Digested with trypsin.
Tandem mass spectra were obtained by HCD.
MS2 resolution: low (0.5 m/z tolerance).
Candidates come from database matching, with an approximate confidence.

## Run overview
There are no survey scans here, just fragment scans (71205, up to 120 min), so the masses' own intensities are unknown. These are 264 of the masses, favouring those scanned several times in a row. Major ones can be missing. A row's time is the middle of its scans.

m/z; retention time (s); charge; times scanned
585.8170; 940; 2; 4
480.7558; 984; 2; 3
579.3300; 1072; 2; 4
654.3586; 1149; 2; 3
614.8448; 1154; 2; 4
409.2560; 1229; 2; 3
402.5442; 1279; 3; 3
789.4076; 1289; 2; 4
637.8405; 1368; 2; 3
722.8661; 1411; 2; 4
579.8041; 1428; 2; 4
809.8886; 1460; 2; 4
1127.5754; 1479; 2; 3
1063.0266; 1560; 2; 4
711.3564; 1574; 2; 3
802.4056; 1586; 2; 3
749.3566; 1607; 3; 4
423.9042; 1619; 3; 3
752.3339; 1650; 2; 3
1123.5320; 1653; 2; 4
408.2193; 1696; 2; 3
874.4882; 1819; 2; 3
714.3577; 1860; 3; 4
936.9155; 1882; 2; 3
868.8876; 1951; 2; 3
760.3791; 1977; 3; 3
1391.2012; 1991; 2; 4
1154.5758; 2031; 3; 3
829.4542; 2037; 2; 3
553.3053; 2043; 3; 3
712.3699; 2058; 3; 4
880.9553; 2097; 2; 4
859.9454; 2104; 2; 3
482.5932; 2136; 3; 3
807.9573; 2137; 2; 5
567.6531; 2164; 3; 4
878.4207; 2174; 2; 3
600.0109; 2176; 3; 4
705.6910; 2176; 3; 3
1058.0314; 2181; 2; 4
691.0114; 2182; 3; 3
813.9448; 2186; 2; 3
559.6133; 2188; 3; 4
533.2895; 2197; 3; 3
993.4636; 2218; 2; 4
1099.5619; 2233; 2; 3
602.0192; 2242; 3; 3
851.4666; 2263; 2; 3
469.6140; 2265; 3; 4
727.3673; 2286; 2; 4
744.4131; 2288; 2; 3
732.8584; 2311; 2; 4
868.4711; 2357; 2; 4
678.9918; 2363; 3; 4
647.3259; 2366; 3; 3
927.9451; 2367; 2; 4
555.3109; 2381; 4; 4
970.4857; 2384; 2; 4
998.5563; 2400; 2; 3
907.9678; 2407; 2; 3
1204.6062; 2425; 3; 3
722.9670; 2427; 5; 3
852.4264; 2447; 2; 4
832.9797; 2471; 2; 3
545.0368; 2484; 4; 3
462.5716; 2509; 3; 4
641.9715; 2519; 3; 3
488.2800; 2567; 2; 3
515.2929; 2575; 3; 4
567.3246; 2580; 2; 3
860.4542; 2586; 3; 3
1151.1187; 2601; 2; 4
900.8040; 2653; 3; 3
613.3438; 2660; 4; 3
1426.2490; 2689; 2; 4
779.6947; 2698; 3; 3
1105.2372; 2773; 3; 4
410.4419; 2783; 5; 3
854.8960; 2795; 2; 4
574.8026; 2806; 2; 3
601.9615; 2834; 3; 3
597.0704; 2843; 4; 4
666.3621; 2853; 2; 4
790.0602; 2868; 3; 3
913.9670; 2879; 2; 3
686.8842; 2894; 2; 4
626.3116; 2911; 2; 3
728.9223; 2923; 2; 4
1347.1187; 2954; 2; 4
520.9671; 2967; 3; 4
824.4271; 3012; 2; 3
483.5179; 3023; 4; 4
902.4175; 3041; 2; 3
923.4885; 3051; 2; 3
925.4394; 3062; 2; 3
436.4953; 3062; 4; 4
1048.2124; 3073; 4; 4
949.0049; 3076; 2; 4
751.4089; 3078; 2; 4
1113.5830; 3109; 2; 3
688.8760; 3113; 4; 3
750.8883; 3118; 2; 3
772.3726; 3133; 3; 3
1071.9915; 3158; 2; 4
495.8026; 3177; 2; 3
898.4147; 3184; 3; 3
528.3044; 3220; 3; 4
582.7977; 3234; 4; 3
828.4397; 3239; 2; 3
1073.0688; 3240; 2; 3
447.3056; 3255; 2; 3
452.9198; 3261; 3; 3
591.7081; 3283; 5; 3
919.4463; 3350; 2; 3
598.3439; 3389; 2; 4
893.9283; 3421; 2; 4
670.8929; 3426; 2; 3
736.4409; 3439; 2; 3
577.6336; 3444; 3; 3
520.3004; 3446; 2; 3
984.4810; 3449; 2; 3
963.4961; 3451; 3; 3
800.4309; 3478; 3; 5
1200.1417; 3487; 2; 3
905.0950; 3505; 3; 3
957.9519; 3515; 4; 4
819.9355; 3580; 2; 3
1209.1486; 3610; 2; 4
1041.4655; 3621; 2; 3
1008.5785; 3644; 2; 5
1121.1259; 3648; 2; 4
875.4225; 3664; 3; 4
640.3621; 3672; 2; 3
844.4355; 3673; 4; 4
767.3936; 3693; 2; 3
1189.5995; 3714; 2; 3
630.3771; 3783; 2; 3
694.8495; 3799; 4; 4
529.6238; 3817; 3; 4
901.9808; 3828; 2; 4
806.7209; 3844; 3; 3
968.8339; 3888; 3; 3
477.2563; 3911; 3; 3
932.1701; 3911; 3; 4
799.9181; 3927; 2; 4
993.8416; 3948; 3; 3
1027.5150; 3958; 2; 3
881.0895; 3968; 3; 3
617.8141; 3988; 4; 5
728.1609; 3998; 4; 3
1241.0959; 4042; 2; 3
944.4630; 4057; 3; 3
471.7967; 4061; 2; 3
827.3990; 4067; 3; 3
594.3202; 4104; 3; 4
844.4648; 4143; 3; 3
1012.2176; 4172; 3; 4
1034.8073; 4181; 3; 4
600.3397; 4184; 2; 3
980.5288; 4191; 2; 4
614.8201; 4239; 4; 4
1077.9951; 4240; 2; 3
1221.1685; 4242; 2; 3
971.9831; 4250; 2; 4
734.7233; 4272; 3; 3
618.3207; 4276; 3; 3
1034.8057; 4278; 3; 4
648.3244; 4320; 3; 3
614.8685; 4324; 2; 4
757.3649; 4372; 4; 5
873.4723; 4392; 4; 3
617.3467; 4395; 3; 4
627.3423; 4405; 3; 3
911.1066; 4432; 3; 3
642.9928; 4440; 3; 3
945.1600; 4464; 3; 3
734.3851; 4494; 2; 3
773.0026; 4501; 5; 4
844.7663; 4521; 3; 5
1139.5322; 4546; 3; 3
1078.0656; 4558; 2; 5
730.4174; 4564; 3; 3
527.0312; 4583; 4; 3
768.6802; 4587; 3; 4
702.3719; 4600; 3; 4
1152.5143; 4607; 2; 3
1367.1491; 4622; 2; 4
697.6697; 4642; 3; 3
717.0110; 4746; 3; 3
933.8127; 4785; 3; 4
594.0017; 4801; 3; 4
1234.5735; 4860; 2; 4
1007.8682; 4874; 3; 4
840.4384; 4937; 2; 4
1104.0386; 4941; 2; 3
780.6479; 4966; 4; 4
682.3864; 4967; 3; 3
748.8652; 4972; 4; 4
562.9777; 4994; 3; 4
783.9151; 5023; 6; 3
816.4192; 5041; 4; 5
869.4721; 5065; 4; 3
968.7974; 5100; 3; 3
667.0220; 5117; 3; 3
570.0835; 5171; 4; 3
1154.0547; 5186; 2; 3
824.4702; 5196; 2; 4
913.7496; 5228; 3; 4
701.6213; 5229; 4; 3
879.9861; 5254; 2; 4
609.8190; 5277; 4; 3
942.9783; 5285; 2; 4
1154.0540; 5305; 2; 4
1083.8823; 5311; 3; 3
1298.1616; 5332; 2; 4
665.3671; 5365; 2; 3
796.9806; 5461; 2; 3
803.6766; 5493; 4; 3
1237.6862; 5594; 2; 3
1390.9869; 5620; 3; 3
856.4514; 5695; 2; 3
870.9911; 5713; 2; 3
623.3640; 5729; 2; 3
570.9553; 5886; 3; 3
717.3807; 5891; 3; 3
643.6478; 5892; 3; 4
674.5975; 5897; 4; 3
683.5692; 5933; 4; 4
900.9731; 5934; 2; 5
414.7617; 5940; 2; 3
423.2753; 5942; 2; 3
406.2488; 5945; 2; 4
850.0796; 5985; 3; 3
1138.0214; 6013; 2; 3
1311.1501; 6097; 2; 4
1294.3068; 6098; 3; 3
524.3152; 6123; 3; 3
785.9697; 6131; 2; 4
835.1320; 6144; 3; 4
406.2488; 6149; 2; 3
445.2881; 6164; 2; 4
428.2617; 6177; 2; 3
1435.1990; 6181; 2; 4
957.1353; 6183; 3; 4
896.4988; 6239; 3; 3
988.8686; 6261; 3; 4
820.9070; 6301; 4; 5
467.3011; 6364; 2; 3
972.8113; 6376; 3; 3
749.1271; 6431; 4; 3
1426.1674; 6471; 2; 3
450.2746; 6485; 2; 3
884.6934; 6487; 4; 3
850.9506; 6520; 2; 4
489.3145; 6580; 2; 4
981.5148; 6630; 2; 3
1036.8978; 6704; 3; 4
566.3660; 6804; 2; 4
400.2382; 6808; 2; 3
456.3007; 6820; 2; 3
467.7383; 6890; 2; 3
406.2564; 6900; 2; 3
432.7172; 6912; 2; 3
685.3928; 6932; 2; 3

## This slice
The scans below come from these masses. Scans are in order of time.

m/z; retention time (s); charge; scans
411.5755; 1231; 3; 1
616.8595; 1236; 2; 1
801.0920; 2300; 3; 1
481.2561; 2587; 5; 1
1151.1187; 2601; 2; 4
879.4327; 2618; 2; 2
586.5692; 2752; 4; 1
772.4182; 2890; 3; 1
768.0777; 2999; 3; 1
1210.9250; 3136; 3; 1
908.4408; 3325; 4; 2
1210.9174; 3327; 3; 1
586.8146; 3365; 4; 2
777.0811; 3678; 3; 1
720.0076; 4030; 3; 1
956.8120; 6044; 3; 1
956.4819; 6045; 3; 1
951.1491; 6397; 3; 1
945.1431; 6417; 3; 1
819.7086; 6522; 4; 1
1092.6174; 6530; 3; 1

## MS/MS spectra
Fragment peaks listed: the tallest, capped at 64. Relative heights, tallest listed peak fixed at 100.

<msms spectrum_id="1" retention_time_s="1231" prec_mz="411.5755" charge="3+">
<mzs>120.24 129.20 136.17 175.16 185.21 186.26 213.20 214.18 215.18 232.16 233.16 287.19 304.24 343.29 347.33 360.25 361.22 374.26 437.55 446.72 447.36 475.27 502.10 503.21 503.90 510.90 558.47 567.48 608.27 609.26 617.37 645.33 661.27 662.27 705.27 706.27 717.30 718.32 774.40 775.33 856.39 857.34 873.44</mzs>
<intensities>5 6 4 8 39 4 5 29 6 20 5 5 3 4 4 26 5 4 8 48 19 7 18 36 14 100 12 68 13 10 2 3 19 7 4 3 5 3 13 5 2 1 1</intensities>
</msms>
Best match: VIFREIDGRK [secure]
Fragment matches:
ion	m/z
imm. F	120.24
y1-H2O	129.20
a2	185.21
b2	213.20
y3 or b3	360.25
y7++ or b7++	437.55
y4	475.27
y8-H2O++ or y8-NH3++	502.10
y8++	510.90
y9-H2O++	558.47
y9++	567.48
b5	645.33
y6	717.30
y6 13C	718.32

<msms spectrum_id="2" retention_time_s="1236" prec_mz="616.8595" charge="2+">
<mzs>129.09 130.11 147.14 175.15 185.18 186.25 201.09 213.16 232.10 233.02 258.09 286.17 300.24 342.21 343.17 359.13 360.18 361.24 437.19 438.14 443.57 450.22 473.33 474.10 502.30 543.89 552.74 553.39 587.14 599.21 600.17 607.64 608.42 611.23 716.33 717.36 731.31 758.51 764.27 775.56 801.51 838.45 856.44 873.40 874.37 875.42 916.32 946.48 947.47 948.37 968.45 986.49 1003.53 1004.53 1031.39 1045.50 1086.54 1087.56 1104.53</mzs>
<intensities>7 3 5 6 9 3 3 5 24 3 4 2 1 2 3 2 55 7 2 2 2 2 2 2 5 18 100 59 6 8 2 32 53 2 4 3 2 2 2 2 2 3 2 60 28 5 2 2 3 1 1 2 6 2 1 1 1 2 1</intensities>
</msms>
Best match: VIFREIDGRK [secure]
Fragment matches:
ion	m/z
y1-H2O	129.09
y1	147.14
a2	185.18
b2	213.16
y2-NH3	286.17
y6++	359.13
y3 or b3	360.18
b9++	543.89
parent-H2O++	607.64
y7	873.40
y7 13C	874.37
y8-NH3	1003.53
y8-NH3 13C	1004.53
b9	1086.54

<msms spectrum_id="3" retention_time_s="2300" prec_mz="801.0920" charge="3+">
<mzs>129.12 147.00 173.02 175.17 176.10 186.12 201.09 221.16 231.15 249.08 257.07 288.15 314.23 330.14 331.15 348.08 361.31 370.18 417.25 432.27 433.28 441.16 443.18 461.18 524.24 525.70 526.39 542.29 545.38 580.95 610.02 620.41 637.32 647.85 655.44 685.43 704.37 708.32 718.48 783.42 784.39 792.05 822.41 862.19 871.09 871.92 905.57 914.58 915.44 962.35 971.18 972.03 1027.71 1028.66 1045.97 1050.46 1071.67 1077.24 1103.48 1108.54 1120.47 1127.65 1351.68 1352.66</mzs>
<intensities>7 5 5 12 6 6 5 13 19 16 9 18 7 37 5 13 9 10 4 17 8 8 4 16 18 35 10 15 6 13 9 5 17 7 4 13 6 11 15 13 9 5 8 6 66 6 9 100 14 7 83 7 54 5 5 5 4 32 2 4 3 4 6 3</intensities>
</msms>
Best match: FTVLISPHVNKDARDQYEIR [secure]
Fragment matches:
ion	m/z
y1	175.17
a2	221.16
b2-H2O or b4++	231.15
b2	249.08
y2	288.15
b3-H2O	330.14
b3	348.08
y3	417.25
b4-H2O	443.18
b4	461.18
y8++	525.70
y14+++	580.95
b11-H2O++ or y15+++	610.02
y17+++	685.43
y11++	704.37
y5	708.32
y18+++	718.48
y13++	822.41
y14++	871.09
y15-H2O++	905.57
y15++	914.58
y16++	971.18
y17++	1027.71
y8	1050.46
y18++	1077.24
b10	1108.54
y19++	1127.65
b12	1351.68
b12 13C	1352.66

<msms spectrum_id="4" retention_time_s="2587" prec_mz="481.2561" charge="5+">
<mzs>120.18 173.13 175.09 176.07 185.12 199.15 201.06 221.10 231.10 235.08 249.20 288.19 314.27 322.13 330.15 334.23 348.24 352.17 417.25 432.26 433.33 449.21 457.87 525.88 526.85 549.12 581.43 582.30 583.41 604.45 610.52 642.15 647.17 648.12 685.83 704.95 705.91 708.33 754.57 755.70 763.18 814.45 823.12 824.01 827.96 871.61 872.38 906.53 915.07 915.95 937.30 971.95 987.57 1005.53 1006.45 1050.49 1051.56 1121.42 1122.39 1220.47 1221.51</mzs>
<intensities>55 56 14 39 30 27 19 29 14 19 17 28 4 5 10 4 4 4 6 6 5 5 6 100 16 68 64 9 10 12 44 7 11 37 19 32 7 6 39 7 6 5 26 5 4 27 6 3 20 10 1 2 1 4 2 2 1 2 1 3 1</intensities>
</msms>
Against scan 3, this peptide measures about 0.99 Da heavier. Recurring here: scan 3's y2, y3, y5, y8, y8++, y14+++, y15++ and y17+++.
Best match: FTVLISPHVN[Deamidated]KDARDQYEIR [favoured] or FTVLISPHVNKDARDQ[Deamidated]YEIR [outside chance]
Positional isomers that this scan does not fully resolve.
Fragment matches under the best match:
ion	m/z
imm. F	120.18
y1	175.09
a2	221.10
b2-H2O or b4++	231.10
b2	249.20
y2	288.19
b3-H2O	330.15
b3	348.24
y3	417.25
y8++	525.88
y13+++	549.12
y14+++	581.43
y9++	583.41
y15-H2O+++	604.45
y15+++ or b11-H2O++	610.52
y10++	647.17
y16+++	648.12
y17+++	685.83
y11++	704.95
y5	708.33
y12++	754.57
y13++	823.12
y14++	871.61
y15++	915.07
y16++	971.95
y8	1050.49
y8 13C	1051.56

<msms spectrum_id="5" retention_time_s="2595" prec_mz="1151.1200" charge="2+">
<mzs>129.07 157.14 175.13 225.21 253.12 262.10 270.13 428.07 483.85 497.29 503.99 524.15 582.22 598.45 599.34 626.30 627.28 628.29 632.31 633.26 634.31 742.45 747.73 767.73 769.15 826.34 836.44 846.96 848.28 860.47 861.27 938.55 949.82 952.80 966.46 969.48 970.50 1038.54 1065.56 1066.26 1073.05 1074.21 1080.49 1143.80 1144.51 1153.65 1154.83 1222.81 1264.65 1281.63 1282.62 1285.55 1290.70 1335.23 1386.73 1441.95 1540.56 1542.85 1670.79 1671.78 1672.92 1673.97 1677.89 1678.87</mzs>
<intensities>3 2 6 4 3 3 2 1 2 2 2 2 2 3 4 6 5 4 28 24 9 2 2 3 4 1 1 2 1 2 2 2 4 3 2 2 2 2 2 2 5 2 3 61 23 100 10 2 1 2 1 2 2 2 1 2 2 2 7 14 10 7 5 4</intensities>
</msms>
Best match: RIINEPTAAALAYGLDKGTGNR [secure]
Fragment matches:
ion	m/z
a1	129.07
y1-H2O	157.14
y1	175.13
b2-NH3	253.12
b4	497.29
a5	598.45
b5	626.30
y6	632.31
y8	860.47
a9	938.55
y21++	1073.05
y10	1080.49

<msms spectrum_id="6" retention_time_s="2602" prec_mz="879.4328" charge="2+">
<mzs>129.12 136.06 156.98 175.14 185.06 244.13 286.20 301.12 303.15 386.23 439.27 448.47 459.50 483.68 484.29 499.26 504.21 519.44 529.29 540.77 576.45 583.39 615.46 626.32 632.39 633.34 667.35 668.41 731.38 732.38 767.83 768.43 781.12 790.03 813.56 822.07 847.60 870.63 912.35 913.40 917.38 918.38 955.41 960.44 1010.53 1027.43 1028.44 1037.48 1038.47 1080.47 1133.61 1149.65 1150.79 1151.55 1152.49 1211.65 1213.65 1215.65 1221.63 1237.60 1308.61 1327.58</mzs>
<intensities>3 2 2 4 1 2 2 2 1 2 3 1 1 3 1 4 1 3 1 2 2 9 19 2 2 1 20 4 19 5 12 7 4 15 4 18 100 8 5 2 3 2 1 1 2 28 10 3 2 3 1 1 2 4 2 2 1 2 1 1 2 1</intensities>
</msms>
Best match: DQGIDLRNDPLAM[Oxidation]QR [secure]
Fragment matches:
ion	m/z
y1	175.14
b2	244.13
b3	301.12
y10++	615.46
y6	731.38
y6 13C	732.38
y14++	822.07
parent-H2O++	870.63
b8	912.35
b8 13C	913.40
b9	1027.43
b9 13C	1028.44

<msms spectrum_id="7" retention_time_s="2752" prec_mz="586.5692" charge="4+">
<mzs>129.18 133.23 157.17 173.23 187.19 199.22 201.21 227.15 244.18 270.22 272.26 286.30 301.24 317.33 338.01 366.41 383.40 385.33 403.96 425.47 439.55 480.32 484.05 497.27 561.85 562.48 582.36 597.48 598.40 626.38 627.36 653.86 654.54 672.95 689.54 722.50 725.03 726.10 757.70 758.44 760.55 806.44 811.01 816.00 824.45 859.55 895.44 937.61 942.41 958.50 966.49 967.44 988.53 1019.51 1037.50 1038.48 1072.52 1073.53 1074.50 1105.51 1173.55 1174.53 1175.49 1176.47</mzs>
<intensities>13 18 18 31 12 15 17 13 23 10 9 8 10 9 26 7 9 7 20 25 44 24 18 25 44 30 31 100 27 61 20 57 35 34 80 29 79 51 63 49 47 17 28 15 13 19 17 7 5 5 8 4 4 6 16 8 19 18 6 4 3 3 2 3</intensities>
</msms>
Best match: unassigned

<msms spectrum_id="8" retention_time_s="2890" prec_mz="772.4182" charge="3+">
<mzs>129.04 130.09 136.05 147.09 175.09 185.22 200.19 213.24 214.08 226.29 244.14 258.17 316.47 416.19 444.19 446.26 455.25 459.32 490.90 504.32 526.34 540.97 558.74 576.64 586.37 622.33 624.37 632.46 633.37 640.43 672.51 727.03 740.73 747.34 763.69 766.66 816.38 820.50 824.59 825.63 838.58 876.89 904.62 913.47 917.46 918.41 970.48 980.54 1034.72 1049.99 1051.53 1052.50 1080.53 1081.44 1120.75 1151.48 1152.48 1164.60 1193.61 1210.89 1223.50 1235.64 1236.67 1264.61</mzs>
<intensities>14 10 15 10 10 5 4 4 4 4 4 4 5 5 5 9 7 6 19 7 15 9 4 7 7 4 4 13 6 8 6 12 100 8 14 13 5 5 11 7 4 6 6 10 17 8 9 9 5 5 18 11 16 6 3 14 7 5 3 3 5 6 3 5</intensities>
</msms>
Against scan 5, this peptide measures about 14.01 Da heavier. Recurring here: that scan's y1, y6 and y10. Shifted by that mass: that scan's b5 to 640.43.
Best match: RIINE[Methyl]PTAAALAYGLDKGTGNR [uncertain] or R[Methyl]IINEPTAAALAYGLDKGTGNR [outside chance]
Positional isomers that this scan does not fully resolve.
Fragment matches under the best match:
ion	m/z
a1	129.04
imm. Y	136.05
y1	175.09
y13+++ or b8-H2O++	446.26
b8++	455.25
y9++	459.32
b9++	490.90
y5	504.32
b10++	526.34
y10++	540.97
b5-H2O	622.33
y6	632.46
y6 13C	633.37
b5	640.43
y7	747.34
parent-H2O+++	766.66
b7-H2O	820.50
y9	917.46
y9 13C	918.41
b9	980.54
b10	1051.53
b10 13C	1052.50
y10	1080.53
y10 13C	1081.44
y11	1151.48
y11 13C	1152.48
b11	1164.60
b12	1235.64
b12 13C	1236.67
y12	1264.61

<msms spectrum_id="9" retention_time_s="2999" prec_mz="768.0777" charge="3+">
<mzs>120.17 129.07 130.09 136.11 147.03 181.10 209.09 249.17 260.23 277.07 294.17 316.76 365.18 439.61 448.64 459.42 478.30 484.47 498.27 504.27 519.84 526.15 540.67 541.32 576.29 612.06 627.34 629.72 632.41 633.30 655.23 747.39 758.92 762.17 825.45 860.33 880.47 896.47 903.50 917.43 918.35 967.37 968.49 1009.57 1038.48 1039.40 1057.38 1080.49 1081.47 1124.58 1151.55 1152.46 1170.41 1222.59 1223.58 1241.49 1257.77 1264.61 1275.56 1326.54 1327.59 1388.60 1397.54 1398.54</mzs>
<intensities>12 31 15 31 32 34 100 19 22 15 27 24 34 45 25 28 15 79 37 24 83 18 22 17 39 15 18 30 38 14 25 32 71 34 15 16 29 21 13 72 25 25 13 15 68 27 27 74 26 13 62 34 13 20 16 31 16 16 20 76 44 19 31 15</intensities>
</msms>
Compared with scan 5, the neutral mass is about 0.99 Da heavier. Recurring here: scan 5's y6, y8 and y10.
Best match: RIIN[Deamidated]EPTAAALAYGLDKGTGNR [probable]
Fragment matches:
ion	m/z
a1	129.07
imm. Y	136.11
y6++	316.76
b8++	448.64
y9++	459.42
b9++	484.47
b4	498.27
y5	504.27
b10++	519.84
y10++	540.67
y11++ or b11++	576.29
b12++	612.06
b5	627.34
y6	632.41
y6 13C	633.30
y7	747.39
parent-H2O+++	762.17
b7	825.45
y8	860.33
b8	896.47
y9	917.43
y9 13C	918.35
b9	967.37
b9 13C	968.49
b10	1038.48
b10 13C	1039.40
y10	1080.49
y10 13C	1081.47
y11	1151.55
y11 13C	1152.46
b12	1222.59
b12 13C	1223.58
y12	1264.61

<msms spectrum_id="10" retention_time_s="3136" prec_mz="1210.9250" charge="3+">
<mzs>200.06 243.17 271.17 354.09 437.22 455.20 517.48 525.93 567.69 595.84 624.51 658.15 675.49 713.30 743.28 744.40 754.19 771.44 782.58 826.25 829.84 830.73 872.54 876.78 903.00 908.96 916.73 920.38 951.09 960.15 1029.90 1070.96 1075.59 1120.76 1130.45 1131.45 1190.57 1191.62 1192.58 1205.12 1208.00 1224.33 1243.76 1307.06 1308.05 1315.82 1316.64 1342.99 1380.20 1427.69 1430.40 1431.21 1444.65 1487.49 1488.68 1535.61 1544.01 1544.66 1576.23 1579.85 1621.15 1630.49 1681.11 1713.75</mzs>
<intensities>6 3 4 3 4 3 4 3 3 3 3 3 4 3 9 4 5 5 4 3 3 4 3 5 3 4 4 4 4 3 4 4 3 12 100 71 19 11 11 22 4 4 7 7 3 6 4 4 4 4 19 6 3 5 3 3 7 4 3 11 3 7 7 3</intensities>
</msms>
Best match: AAGATTANITQAIEQ[Deamidated]MRGGESVNDQGAEDQRQALK [outside chance] or AAGATTANITQAIEQMRGGESVN[Deamidated]DQGAEDQRQALK [outside chance] or AAGATTANITQ[Deamidated]AIEQMRGGESVNDQGAEDQRQALK [outside chance]
Positional isomers that this scan does not fully resolve.
Fragment matches under the best match:
ion	m/z
b3	200.06
b4	271.17
b6-H2O	455.20
y6	743.28
y6 13C	744.40
b9	771.44
b10	872.54
y31+++	1120.76
parent-H2O+++	1205.12
y22++	1224.33
y11	1243.76
y25++	1380.20
y26++	1430.40
b29++	1444.65
y27++	1487.49
y29++	1579.85
y30++	1630.49
y31++	1681.11

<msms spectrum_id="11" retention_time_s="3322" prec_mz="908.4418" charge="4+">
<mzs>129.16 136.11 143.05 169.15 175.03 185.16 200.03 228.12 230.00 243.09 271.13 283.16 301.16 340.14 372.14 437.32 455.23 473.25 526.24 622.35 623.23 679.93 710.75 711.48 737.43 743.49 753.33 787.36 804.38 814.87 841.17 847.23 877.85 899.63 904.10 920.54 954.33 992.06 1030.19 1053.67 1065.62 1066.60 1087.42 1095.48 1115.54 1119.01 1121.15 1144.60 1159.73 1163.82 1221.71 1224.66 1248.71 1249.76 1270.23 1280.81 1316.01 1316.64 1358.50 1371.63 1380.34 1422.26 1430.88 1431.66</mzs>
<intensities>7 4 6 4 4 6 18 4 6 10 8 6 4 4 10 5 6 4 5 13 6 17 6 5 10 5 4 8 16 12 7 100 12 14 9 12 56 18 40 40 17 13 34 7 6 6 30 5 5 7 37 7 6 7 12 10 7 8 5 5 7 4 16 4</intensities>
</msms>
Best match: AAGATTANITQAIEQMRGGESVN[Deamidated]DQGAEDQRQALK [probable]
Fragment matches:
ion	m/z
y1-H2O	129.16
b2	143.05
b3	200.03
y2-NH3 or a4	243.09
b4	271.13
b5	372.14
b6-H2O	455.23
b6	473.25
b7-H2O	526.24
y11++	622.35
y12++	679.93
y13++	737.43
y6	743.49
b9-H2O	753.33
y24+++	877.85
parent-H2O++++	904.10
y25+++	920.54
y26+++	954.33
y27+++	992.06
y19++ or b21++	1030.19
y29+++	1053.67
y30+++	1087.42
y20++	1095.48
y10	1115.54
y31+++	1121.15
y21++	1159.73
b25-H2O++	1249.76
y23++	1280.81
y24++	1316.01
y12	1358.50
y25++	1380.34
y26++	1430.88

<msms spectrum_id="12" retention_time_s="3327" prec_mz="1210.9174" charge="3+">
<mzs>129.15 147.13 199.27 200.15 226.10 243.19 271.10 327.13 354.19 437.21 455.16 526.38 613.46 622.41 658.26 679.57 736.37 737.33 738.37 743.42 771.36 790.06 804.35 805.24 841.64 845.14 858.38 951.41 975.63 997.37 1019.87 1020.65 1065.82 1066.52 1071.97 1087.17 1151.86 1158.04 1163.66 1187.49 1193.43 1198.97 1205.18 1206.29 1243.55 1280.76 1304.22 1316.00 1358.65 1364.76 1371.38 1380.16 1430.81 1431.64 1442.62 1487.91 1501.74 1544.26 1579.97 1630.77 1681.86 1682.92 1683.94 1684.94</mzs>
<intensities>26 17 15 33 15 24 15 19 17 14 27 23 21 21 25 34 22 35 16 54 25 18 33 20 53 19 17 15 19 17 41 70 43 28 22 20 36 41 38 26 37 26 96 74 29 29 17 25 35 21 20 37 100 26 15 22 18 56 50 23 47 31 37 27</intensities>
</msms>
Same neutral mass as scan 11, in a different charge state and at about the same time. Recurring here: that scan's y6, y11++, y12, y13++, y23++, y24++, y25++ and y26++.
Best match: AAGATTANITQAIEQMRGGESVN[Deamidated]DQGAEDQRQALK [favoured] or AAGATTANITQAIEQ[Deamidated]MRGGESVNDQGAEDQRQALK [outside chance]
Positional isomers that this scan does not fully resolve.
Fragment matches under the best match:
ion	m/z
y1-H2O	129.15
y1	147.13
b3	200.15
y2-NH3 or a4	243.19
b4	271.10
b5-H2O	354.19
b6-H2O	455.16
b7-H2O	526.38
y11++	622.41
b8	658.26
y13++	737.33
y6	743.42
b9	771.36
y7	858.38
y33+++	1163.66
y34+++	1187.49
parent-H2O+++	1205.18
y11	1243.55
y23++	1280.76
y24++	1316.00
y12	1358.65
y25++	1380.16
y26++	1430.81
y28++	1544.26
y29++	1579.97
y30++	1630.77

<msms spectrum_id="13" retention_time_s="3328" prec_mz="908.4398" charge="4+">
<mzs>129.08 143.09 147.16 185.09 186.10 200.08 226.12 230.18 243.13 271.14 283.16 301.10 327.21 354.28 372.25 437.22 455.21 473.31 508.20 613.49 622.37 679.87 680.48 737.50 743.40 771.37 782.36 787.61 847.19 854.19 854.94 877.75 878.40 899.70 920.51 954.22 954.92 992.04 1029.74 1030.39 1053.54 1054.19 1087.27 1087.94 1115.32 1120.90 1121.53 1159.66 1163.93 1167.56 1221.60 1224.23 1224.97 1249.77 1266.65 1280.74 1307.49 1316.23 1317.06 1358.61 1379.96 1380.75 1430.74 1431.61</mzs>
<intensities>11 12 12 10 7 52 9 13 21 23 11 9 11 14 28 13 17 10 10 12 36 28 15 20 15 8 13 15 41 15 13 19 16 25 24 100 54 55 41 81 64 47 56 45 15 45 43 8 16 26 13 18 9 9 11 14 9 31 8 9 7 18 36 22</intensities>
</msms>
The same precursor as scan 11 and at about the same time. The peaks in common include that scan's y24++, y25++, y25+++, y26++, y26+++, y27+++, y30+++ and y31+++.
Best match: AAGATTANITQAIEQMRGGESVN[Deamidated]DQGAEDQRQALK [probable] or AAGATTANITQAIEQ[Deamidated]MRGGESVNDQGAEDQRQALK [outside chance]
Positional isomers that this scan does not fully resolve.
Fragment matches under the best match:
ion	m/z
y1-H2O	129.08
b2	143.09
y1	147.16
b3	200.08
y4++	230.18
y2-NH3 or a4	243.13
b4	271.14
b5-H2O	354.28
b5	372.25
b6-H2O	455.21
b6	473.31
y11++	622.37
y12++	679.87
y13++	737.50
y6	743.40
b9	771.37
y25+++	920.51
y26+++	954.22
y27+++	992.04
y19++ or b21++	1030.39
y29+++ or b12-H2O	1053.54
y30+++	1087.27
y31+++	1120.90
y21++	1159.66
y33+++	1163.93
b13-NH3	1167.56
y22++	1224.23
b25-H2O++	1249.77
y23++	1280.74
y24++	1316.23
y12	1358.61
y25++	1379.96
y26++	1430.74

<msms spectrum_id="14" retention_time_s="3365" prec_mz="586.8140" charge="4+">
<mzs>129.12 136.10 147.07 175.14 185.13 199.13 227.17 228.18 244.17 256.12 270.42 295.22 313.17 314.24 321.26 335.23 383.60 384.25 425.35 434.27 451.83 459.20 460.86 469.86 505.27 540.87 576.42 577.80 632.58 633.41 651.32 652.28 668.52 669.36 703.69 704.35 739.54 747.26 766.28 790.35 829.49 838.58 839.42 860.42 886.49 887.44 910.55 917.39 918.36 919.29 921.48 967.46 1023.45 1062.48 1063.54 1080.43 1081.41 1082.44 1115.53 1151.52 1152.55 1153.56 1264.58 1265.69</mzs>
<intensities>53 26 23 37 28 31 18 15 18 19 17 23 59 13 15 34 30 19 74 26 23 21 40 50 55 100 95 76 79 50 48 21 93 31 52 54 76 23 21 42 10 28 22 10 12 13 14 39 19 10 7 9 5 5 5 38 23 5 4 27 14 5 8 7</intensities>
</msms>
Against scan 5, this peptide measures about 43.00 Da heavier. The peaks in common include that scan's y1, y8 and y10.
Best match: [Carbamyl]-RIINEPTAAALAYGLDKGTGNR [probable]
Fragment matches:
ion	m/z
imm. Y	136.10
y1	175.14
b2-H2O	295.22
b2	313.17
b5++	335.23
b6++	383.60
b7++	434.27
y9++	459.20
b8++ or y14+++	469.86
b9++	505.27
b10++ or y10++	540.87
y11++	576.42
b5-H2O	651.32
b5-H2O 13C	652.28
y13++	668.52
y14++	704.35
y15++	739.54
y7	747.26
b6	766.28
y17-H2O++	829.49
y17++	838.58
y8	860.42
a8	910.55
y9	917.39
y9 13C	918.36
y10	1080.43
y10 13C	1081.41
y11	1151.52
y11 13C	1152.55

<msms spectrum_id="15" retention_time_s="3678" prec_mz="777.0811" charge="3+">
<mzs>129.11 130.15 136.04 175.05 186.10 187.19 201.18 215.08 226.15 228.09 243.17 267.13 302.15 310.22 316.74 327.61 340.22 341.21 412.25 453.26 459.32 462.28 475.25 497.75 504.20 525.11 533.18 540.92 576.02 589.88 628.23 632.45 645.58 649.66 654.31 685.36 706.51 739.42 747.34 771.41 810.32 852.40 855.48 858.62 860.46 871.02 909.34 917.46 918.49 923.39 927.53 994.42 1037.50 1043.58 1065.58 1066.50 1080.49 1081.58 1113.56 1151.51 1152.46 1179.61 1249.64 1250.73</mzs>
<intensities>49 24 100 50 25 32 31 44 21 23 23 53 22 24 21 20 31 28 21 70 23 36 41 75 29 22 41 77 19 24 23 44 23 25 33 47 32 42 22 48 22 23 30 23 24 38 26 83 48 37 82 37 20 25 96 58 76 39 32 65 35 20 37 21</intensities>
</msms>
Best match: no peptide assigned

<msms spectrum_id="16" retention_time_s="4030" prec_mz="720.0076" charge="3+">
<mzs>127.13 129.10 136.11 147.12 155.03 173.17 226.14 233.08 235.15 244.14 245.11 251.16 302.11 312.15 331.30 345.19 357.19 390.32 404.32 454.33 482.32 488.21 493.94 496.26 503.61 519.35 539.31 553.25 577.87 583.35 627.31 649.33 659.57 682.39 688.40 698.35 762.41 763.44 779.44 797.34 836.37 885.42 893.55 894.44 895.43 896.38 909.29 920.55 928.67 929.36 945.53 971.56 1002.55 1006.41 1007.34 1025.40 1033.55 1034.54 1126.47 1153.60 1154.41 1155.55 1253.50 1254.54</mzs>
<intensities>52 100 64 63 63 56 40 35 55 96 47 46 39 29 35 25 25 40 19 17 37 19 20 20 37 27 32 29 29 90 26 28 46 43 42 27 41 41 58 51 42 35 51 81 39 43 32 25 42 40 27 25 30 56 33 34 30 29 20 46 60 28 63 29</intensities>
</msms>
Best match: GPFADFNGVVEEVDYEKSR [secure]
Fragment matches:
ion	m/z
a2	127.13
imm. Y	136.11
b2	155.03
b3	302.11
a4	345.19
y3	390.32
b5	488.21
b10-H2O++	493.94
y4	519.35
y9++	577.87
y10++	627.31
y5	682.39
y13++	762.41
y6	797.34
y14++	836.37
y15++	893.55
y7	896.38
y16++	929.36
y17++	1002.55
y8	1025.40
y9	1154.41
y9 13C	1155.55
y10	1253.50
y10 13C	1254.54

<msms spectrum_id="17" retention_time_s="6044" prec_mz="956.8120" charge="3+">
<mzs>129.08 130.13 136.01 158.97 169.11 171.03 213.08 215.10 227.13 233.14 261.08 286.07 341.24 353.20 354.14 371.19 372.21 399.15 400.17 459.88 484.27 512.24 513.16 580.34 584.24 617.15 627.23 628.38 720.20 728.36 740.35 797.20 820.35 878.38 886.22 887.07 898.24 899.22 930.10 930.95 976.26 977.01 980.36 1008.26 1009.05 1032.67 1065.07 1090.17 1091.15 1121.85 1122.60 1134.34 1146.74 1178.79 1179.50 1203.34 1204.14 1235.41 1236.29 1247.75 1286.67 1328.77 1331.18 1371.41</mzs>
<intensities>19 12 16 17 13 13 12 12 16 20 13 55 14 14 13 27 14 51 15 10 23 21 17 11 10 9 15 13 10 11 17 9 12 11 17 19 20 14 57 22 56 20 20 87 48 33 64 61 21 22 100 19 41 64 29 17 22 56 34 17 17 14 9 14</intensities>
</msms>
Best match: IDGILLDLGVSSPQ[Deamidated]LDDAERGFSFM[Oxidation]R [uncertain] or IDGILLDLGVSSPQLDDAERGFSFM[Oxidation]R picked at isotope +1 [outside chance]
The 1 Da shift has two readings: isotope or deamidation.
Fragment matches under the best match:
ion	m/z
b3	286.07
b4	399.15
b4 13C	400.17
a5	484.27
b5	512.24
b7	740.35
y15++	887.07
y16++	930.10
b19++	977.01
y17++	980.36
y18++	1008.26
y19++	1065.07
y20++	1122.60
y21++	1178.79
y22++	1235.41

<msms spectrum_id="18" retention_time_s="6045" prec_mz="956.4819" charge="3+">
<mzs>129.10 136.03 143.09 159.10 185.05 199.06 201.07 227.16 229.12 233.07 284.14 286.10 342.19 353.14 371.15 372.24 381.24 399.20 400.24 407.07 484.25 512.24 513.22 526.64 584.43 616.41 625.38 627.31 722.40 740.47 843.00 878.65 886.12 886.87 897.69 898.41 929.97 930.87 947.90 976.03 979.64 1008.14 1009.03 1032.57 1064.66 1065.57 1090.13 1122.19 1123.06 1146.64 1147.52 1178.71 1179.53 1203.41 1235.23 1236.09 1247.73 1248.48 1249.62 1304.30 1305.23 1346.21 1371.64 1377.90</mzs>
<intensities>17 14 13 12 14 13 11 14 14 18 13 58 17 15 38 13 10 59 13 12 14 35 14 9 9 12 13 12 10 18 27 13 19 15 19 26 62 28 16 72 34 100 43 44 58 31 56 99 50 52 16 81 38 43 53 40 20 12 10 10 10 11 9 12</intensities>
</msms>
Best match: IDGILLDLGVSSPQLDDAERGFSFM[Oxidation]R [secure]
Fragment matches:
ion	m/z
a2	201.07
b2	229.12
b3	286.10
b4	399.20
b4 13C	400.24
a5	484.25
b5	512.24
b5 13C	513.22
y10++	616.41
b6	625.38
b7-H2O	722.40
b7	740.47
y14++	843.00
y7-H2O	898.41
y16++	929.97
y17++	979.64
y18++	1008.14
y19++	1064.66
y20++	1122.19
y21++	1178.71
y22++	1235.23
y25++	1377.90

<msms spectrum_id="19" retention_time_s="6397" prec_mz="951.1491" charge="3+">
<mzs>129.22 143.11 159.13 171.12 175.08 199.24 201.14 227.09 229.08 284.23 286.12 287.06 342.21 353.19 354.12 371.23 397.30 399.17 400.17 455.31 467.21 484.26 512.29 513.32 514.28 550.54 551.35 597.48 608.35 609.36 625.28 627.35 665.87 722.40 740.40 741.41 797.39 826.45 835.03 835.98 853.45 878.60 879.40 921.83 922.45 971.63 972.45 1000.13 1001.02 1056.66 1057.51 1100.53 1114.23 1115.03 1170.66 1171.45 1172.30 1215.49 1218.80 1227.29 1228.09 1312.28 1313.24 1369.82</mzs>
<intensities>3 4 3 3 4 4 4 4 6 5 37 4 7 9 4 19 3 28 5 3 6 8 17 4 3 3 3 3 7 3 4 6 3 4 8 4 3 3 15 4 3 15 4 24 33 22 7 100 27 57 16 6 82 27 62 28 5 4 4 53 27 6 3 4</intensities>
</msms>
Against scan 18, the neutral mass is about 16.00 Da lighter. Shared peaks include that scan's b2, b3, b4, b5, b6 and b7. Moved by the same mass, divided by the ion's charge: scan 18's y14++ to 835.03, y16++ to 921.83, y17++ to 971.63, y18++ to 1000.13, y19++ to 1056.66.
Best match: IDGILLDLGVSSPQLDDAERGFSFMR [secure]
Fragment matches:
ion	m/z
y1	175.08
a2	201.14
y3++	227.09
b2	229.08
b3	286.12
b4	399.17
b4 13C	400.17
a5	484.26
b5	512.29
b5 13C	513.32
b6	625.28
y11++	665.87
b7	740.40
b7 13C	741.41
y14++	835.03
b8	853.45
y15++	878.60
y16++	921.83
y17++	971.63
y18++	1000.13
y19++	1056.66
y9	1100.53
y20++	1114.23
y21++	1170.66
y10	1215.49
y22++	1227.29
y24++	1312.28
y25++	1369.82

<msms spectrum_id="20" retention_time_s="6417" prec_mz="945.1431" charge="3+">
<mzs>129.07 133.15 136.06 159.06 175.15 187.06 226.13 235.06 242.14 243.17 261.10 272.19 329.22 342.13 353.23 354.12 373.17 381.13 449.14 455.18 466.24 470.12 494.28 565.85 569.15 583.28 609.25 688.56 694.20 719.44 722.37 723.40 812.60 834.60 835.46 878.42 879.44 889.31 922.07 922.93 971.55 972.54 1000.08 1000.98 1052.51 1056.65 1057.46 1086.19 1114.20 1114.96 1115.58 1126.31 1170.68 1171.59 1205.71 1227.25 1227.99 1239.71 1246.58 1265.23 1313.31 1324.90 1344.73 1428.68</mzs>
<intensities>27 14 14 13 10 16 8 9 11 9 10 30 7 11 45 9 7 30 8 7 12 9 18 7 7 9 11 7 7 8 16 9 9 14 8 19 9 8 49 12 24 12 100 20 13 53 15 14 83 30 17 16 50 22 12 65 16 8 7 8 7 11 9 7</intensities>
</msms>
Best match: ID[Dehydrated]GILLDLGVSSPQLDDAERGFSFMR [outside chance]
Fragment matches:
ion	m/z
y1	175.15
a4	353.23
b4	381.13
a5	466.24
b5	494.28
b7	722.37
b7 13C	723.40
y15++	878.42
y16++	922.07
y17++	971.55
y18++	1000.08
y19++	1056.65
y20++	1114.20
y21++	1170.68
y22++	1227.25

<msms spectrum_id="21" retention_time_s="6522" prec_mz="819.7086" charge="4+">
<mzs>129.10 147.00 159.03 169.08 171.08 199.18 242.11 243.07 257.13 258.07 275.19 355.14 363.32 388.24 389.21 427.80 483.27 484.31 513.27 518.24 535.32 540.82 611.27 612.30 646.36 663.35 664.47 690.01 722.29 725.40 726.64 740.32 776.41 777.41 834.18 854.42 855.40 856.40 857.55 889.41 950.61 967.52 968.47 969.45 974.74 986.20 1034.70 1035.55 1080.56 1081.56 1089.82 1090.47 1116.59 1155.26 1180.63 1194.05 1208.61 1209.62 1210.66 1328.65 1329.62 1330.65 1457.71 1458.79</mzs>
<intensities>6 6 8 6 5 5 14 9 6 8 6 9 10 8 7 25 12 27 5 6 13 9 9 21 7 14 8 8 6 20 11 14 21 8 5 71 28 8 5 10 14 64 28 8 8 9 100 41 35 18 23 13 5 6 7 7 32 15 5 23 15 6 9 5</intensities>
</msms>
Best match: RLNEVIELLQPAWQKEPDLNLLQFLQK [secure]
Fragment matches:
ion	m/z
y1	147.00
imm. W	159.03
a2	242.11
y2-NH3	258.07
y2	275.19
b6++	363.32
y3	388.24
b7++	427.80
b8++	484.31
b4	513.27
y4-NH3	518.24
y4	535.32
b9++	540.82
b5	612.30
y5-NH3	646.36
y5	663.35
y17+++	690.01
b6	725.40
y6	776.41
y6 13C	777.41
b7	854.42
b7 13C	855.40
y7	889.41
y15++	950.61
b8	967.52
b8 13C	968.47
b16++	974.74
y16++	986.20
y17++	1034.70
b9 or b18++	1080.56
y9	1116.59
y19++	1155.26
a10	1180.63
b20++	1194.05
b10	1208.61
b10 13C	1209.62
y11	1328.65
y11 13C	1329.62
y12	1457.71
y12 13C	1458.79

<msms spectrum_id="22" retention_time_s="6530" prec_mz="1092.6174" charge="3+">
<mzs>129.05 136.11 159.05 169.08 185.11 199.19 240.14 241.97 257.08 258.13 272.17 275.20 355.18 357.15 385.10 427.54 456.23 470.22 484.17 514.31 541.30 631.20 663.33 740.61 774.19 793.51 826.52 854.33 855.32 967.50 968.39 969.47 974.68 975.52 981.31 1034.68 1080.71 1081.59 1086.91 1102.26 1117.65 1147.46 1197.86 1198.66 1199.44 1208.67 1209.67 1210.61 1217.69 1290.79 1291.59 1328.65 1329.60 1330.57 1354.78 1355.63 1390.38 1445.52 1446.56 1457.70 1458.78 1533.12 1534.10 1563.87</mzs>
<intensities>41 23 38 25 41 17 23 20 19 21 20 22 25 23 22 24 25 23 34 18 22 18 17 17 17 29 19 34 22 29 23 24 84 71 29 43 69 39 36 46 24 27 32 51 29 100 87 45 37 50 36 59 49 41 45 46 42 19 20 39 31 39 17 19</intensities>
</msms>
Same neutral mass as scan 21, in a different charge state and at about the same time. Recurring here: that scan's b9++, b10, b16++, y2, y5, y11, y12 and y17++.
Best match: RLNEVIELLQPAWQKEPDLNLLQFLQK [probable]
Fragment matches:
ion	m/z
a1 or y1-H2O	129.05
imm. W	159.05
y2-H2O or b4++	257.08
y2-NH3	258.13
y2	275.20
b7++	427.54
b8++	484.17
b9++	541.30
y5	663.33
y13++	793.51
a7	826.52
b7	854.33
b7 13C	855.32
b8	967.50
b16++	974.68
y17++	1034.68
b18++ or b9	1080.71
parent-H2O+++	1086.91
b10	1208.67
b10 13C	1209.67
y11	1328.65
y11 13C	1329.60
y24++	1446.56
y12	1457.70
y12 13C	1458.78

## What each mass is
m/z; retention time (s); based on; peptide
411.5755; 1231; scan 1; VIFREIDGRK
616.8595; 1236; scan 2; VIFREIDGRK
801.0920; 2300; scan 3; FTVLISPHVNKDARDQYEIR
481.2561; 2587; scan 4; FTVLISPHVN[Deamidated]KDARDQYEIR (site uncertain)
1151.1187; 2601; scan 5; RIINEPTAAALAYGLDKGTGNR
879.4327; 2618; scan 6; DQGIDLRNDPLAM[Oxidation]QR
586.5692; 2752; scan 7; not assigned
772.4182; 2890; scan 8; RIINE[Methyl]PTAAALAYGLDKGTGNR (site uncertain)
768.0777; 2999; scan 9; RIIN[Deamidated]EPTAAALAYGLDKGTGNR
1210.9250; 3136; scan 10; AAGATTANITQAIEQ[Deamidated]MRGGESVNDQGAEDQRQALK (only a guess)
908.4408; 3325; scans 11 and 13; AAGATTANITQAIEQMRGGESVN[Deamidated]DQGAEDQRQALK
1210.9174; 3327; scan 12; AAGATTANITQAIEQMRGGESVN[Deamidated]DQGAEDQRQALK (site uncertain)
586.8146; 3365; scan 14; [Carbamyl]-RIINEPTAAALAYGLDKGTGNR
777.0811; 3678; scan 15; not assigned
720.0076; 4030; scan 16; GPFADFNGVVEEVDYEKSR
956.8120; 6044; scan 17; IDGILLDLGVSSPQ[Deamidated]LDDAERGFSFM[Oxidation]R (uncertain)
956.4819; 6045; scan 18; IDGILLDLGVSSPQLDDAERGFSFM[Oxidation]R
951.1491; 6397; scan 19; IDGILLDLGVSSPQLDDAERGFSFMR
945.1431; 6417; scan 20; ID[Dehydrated]GILLDLGVSSPQLDDAERGFSFMR (only a guess)
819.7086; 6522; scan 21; RLNEVIELLQPAWQKEPDLNLLQFLQK
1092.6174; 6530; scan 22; RLNEVIELLQPAWQKEPDLNLLQFLQK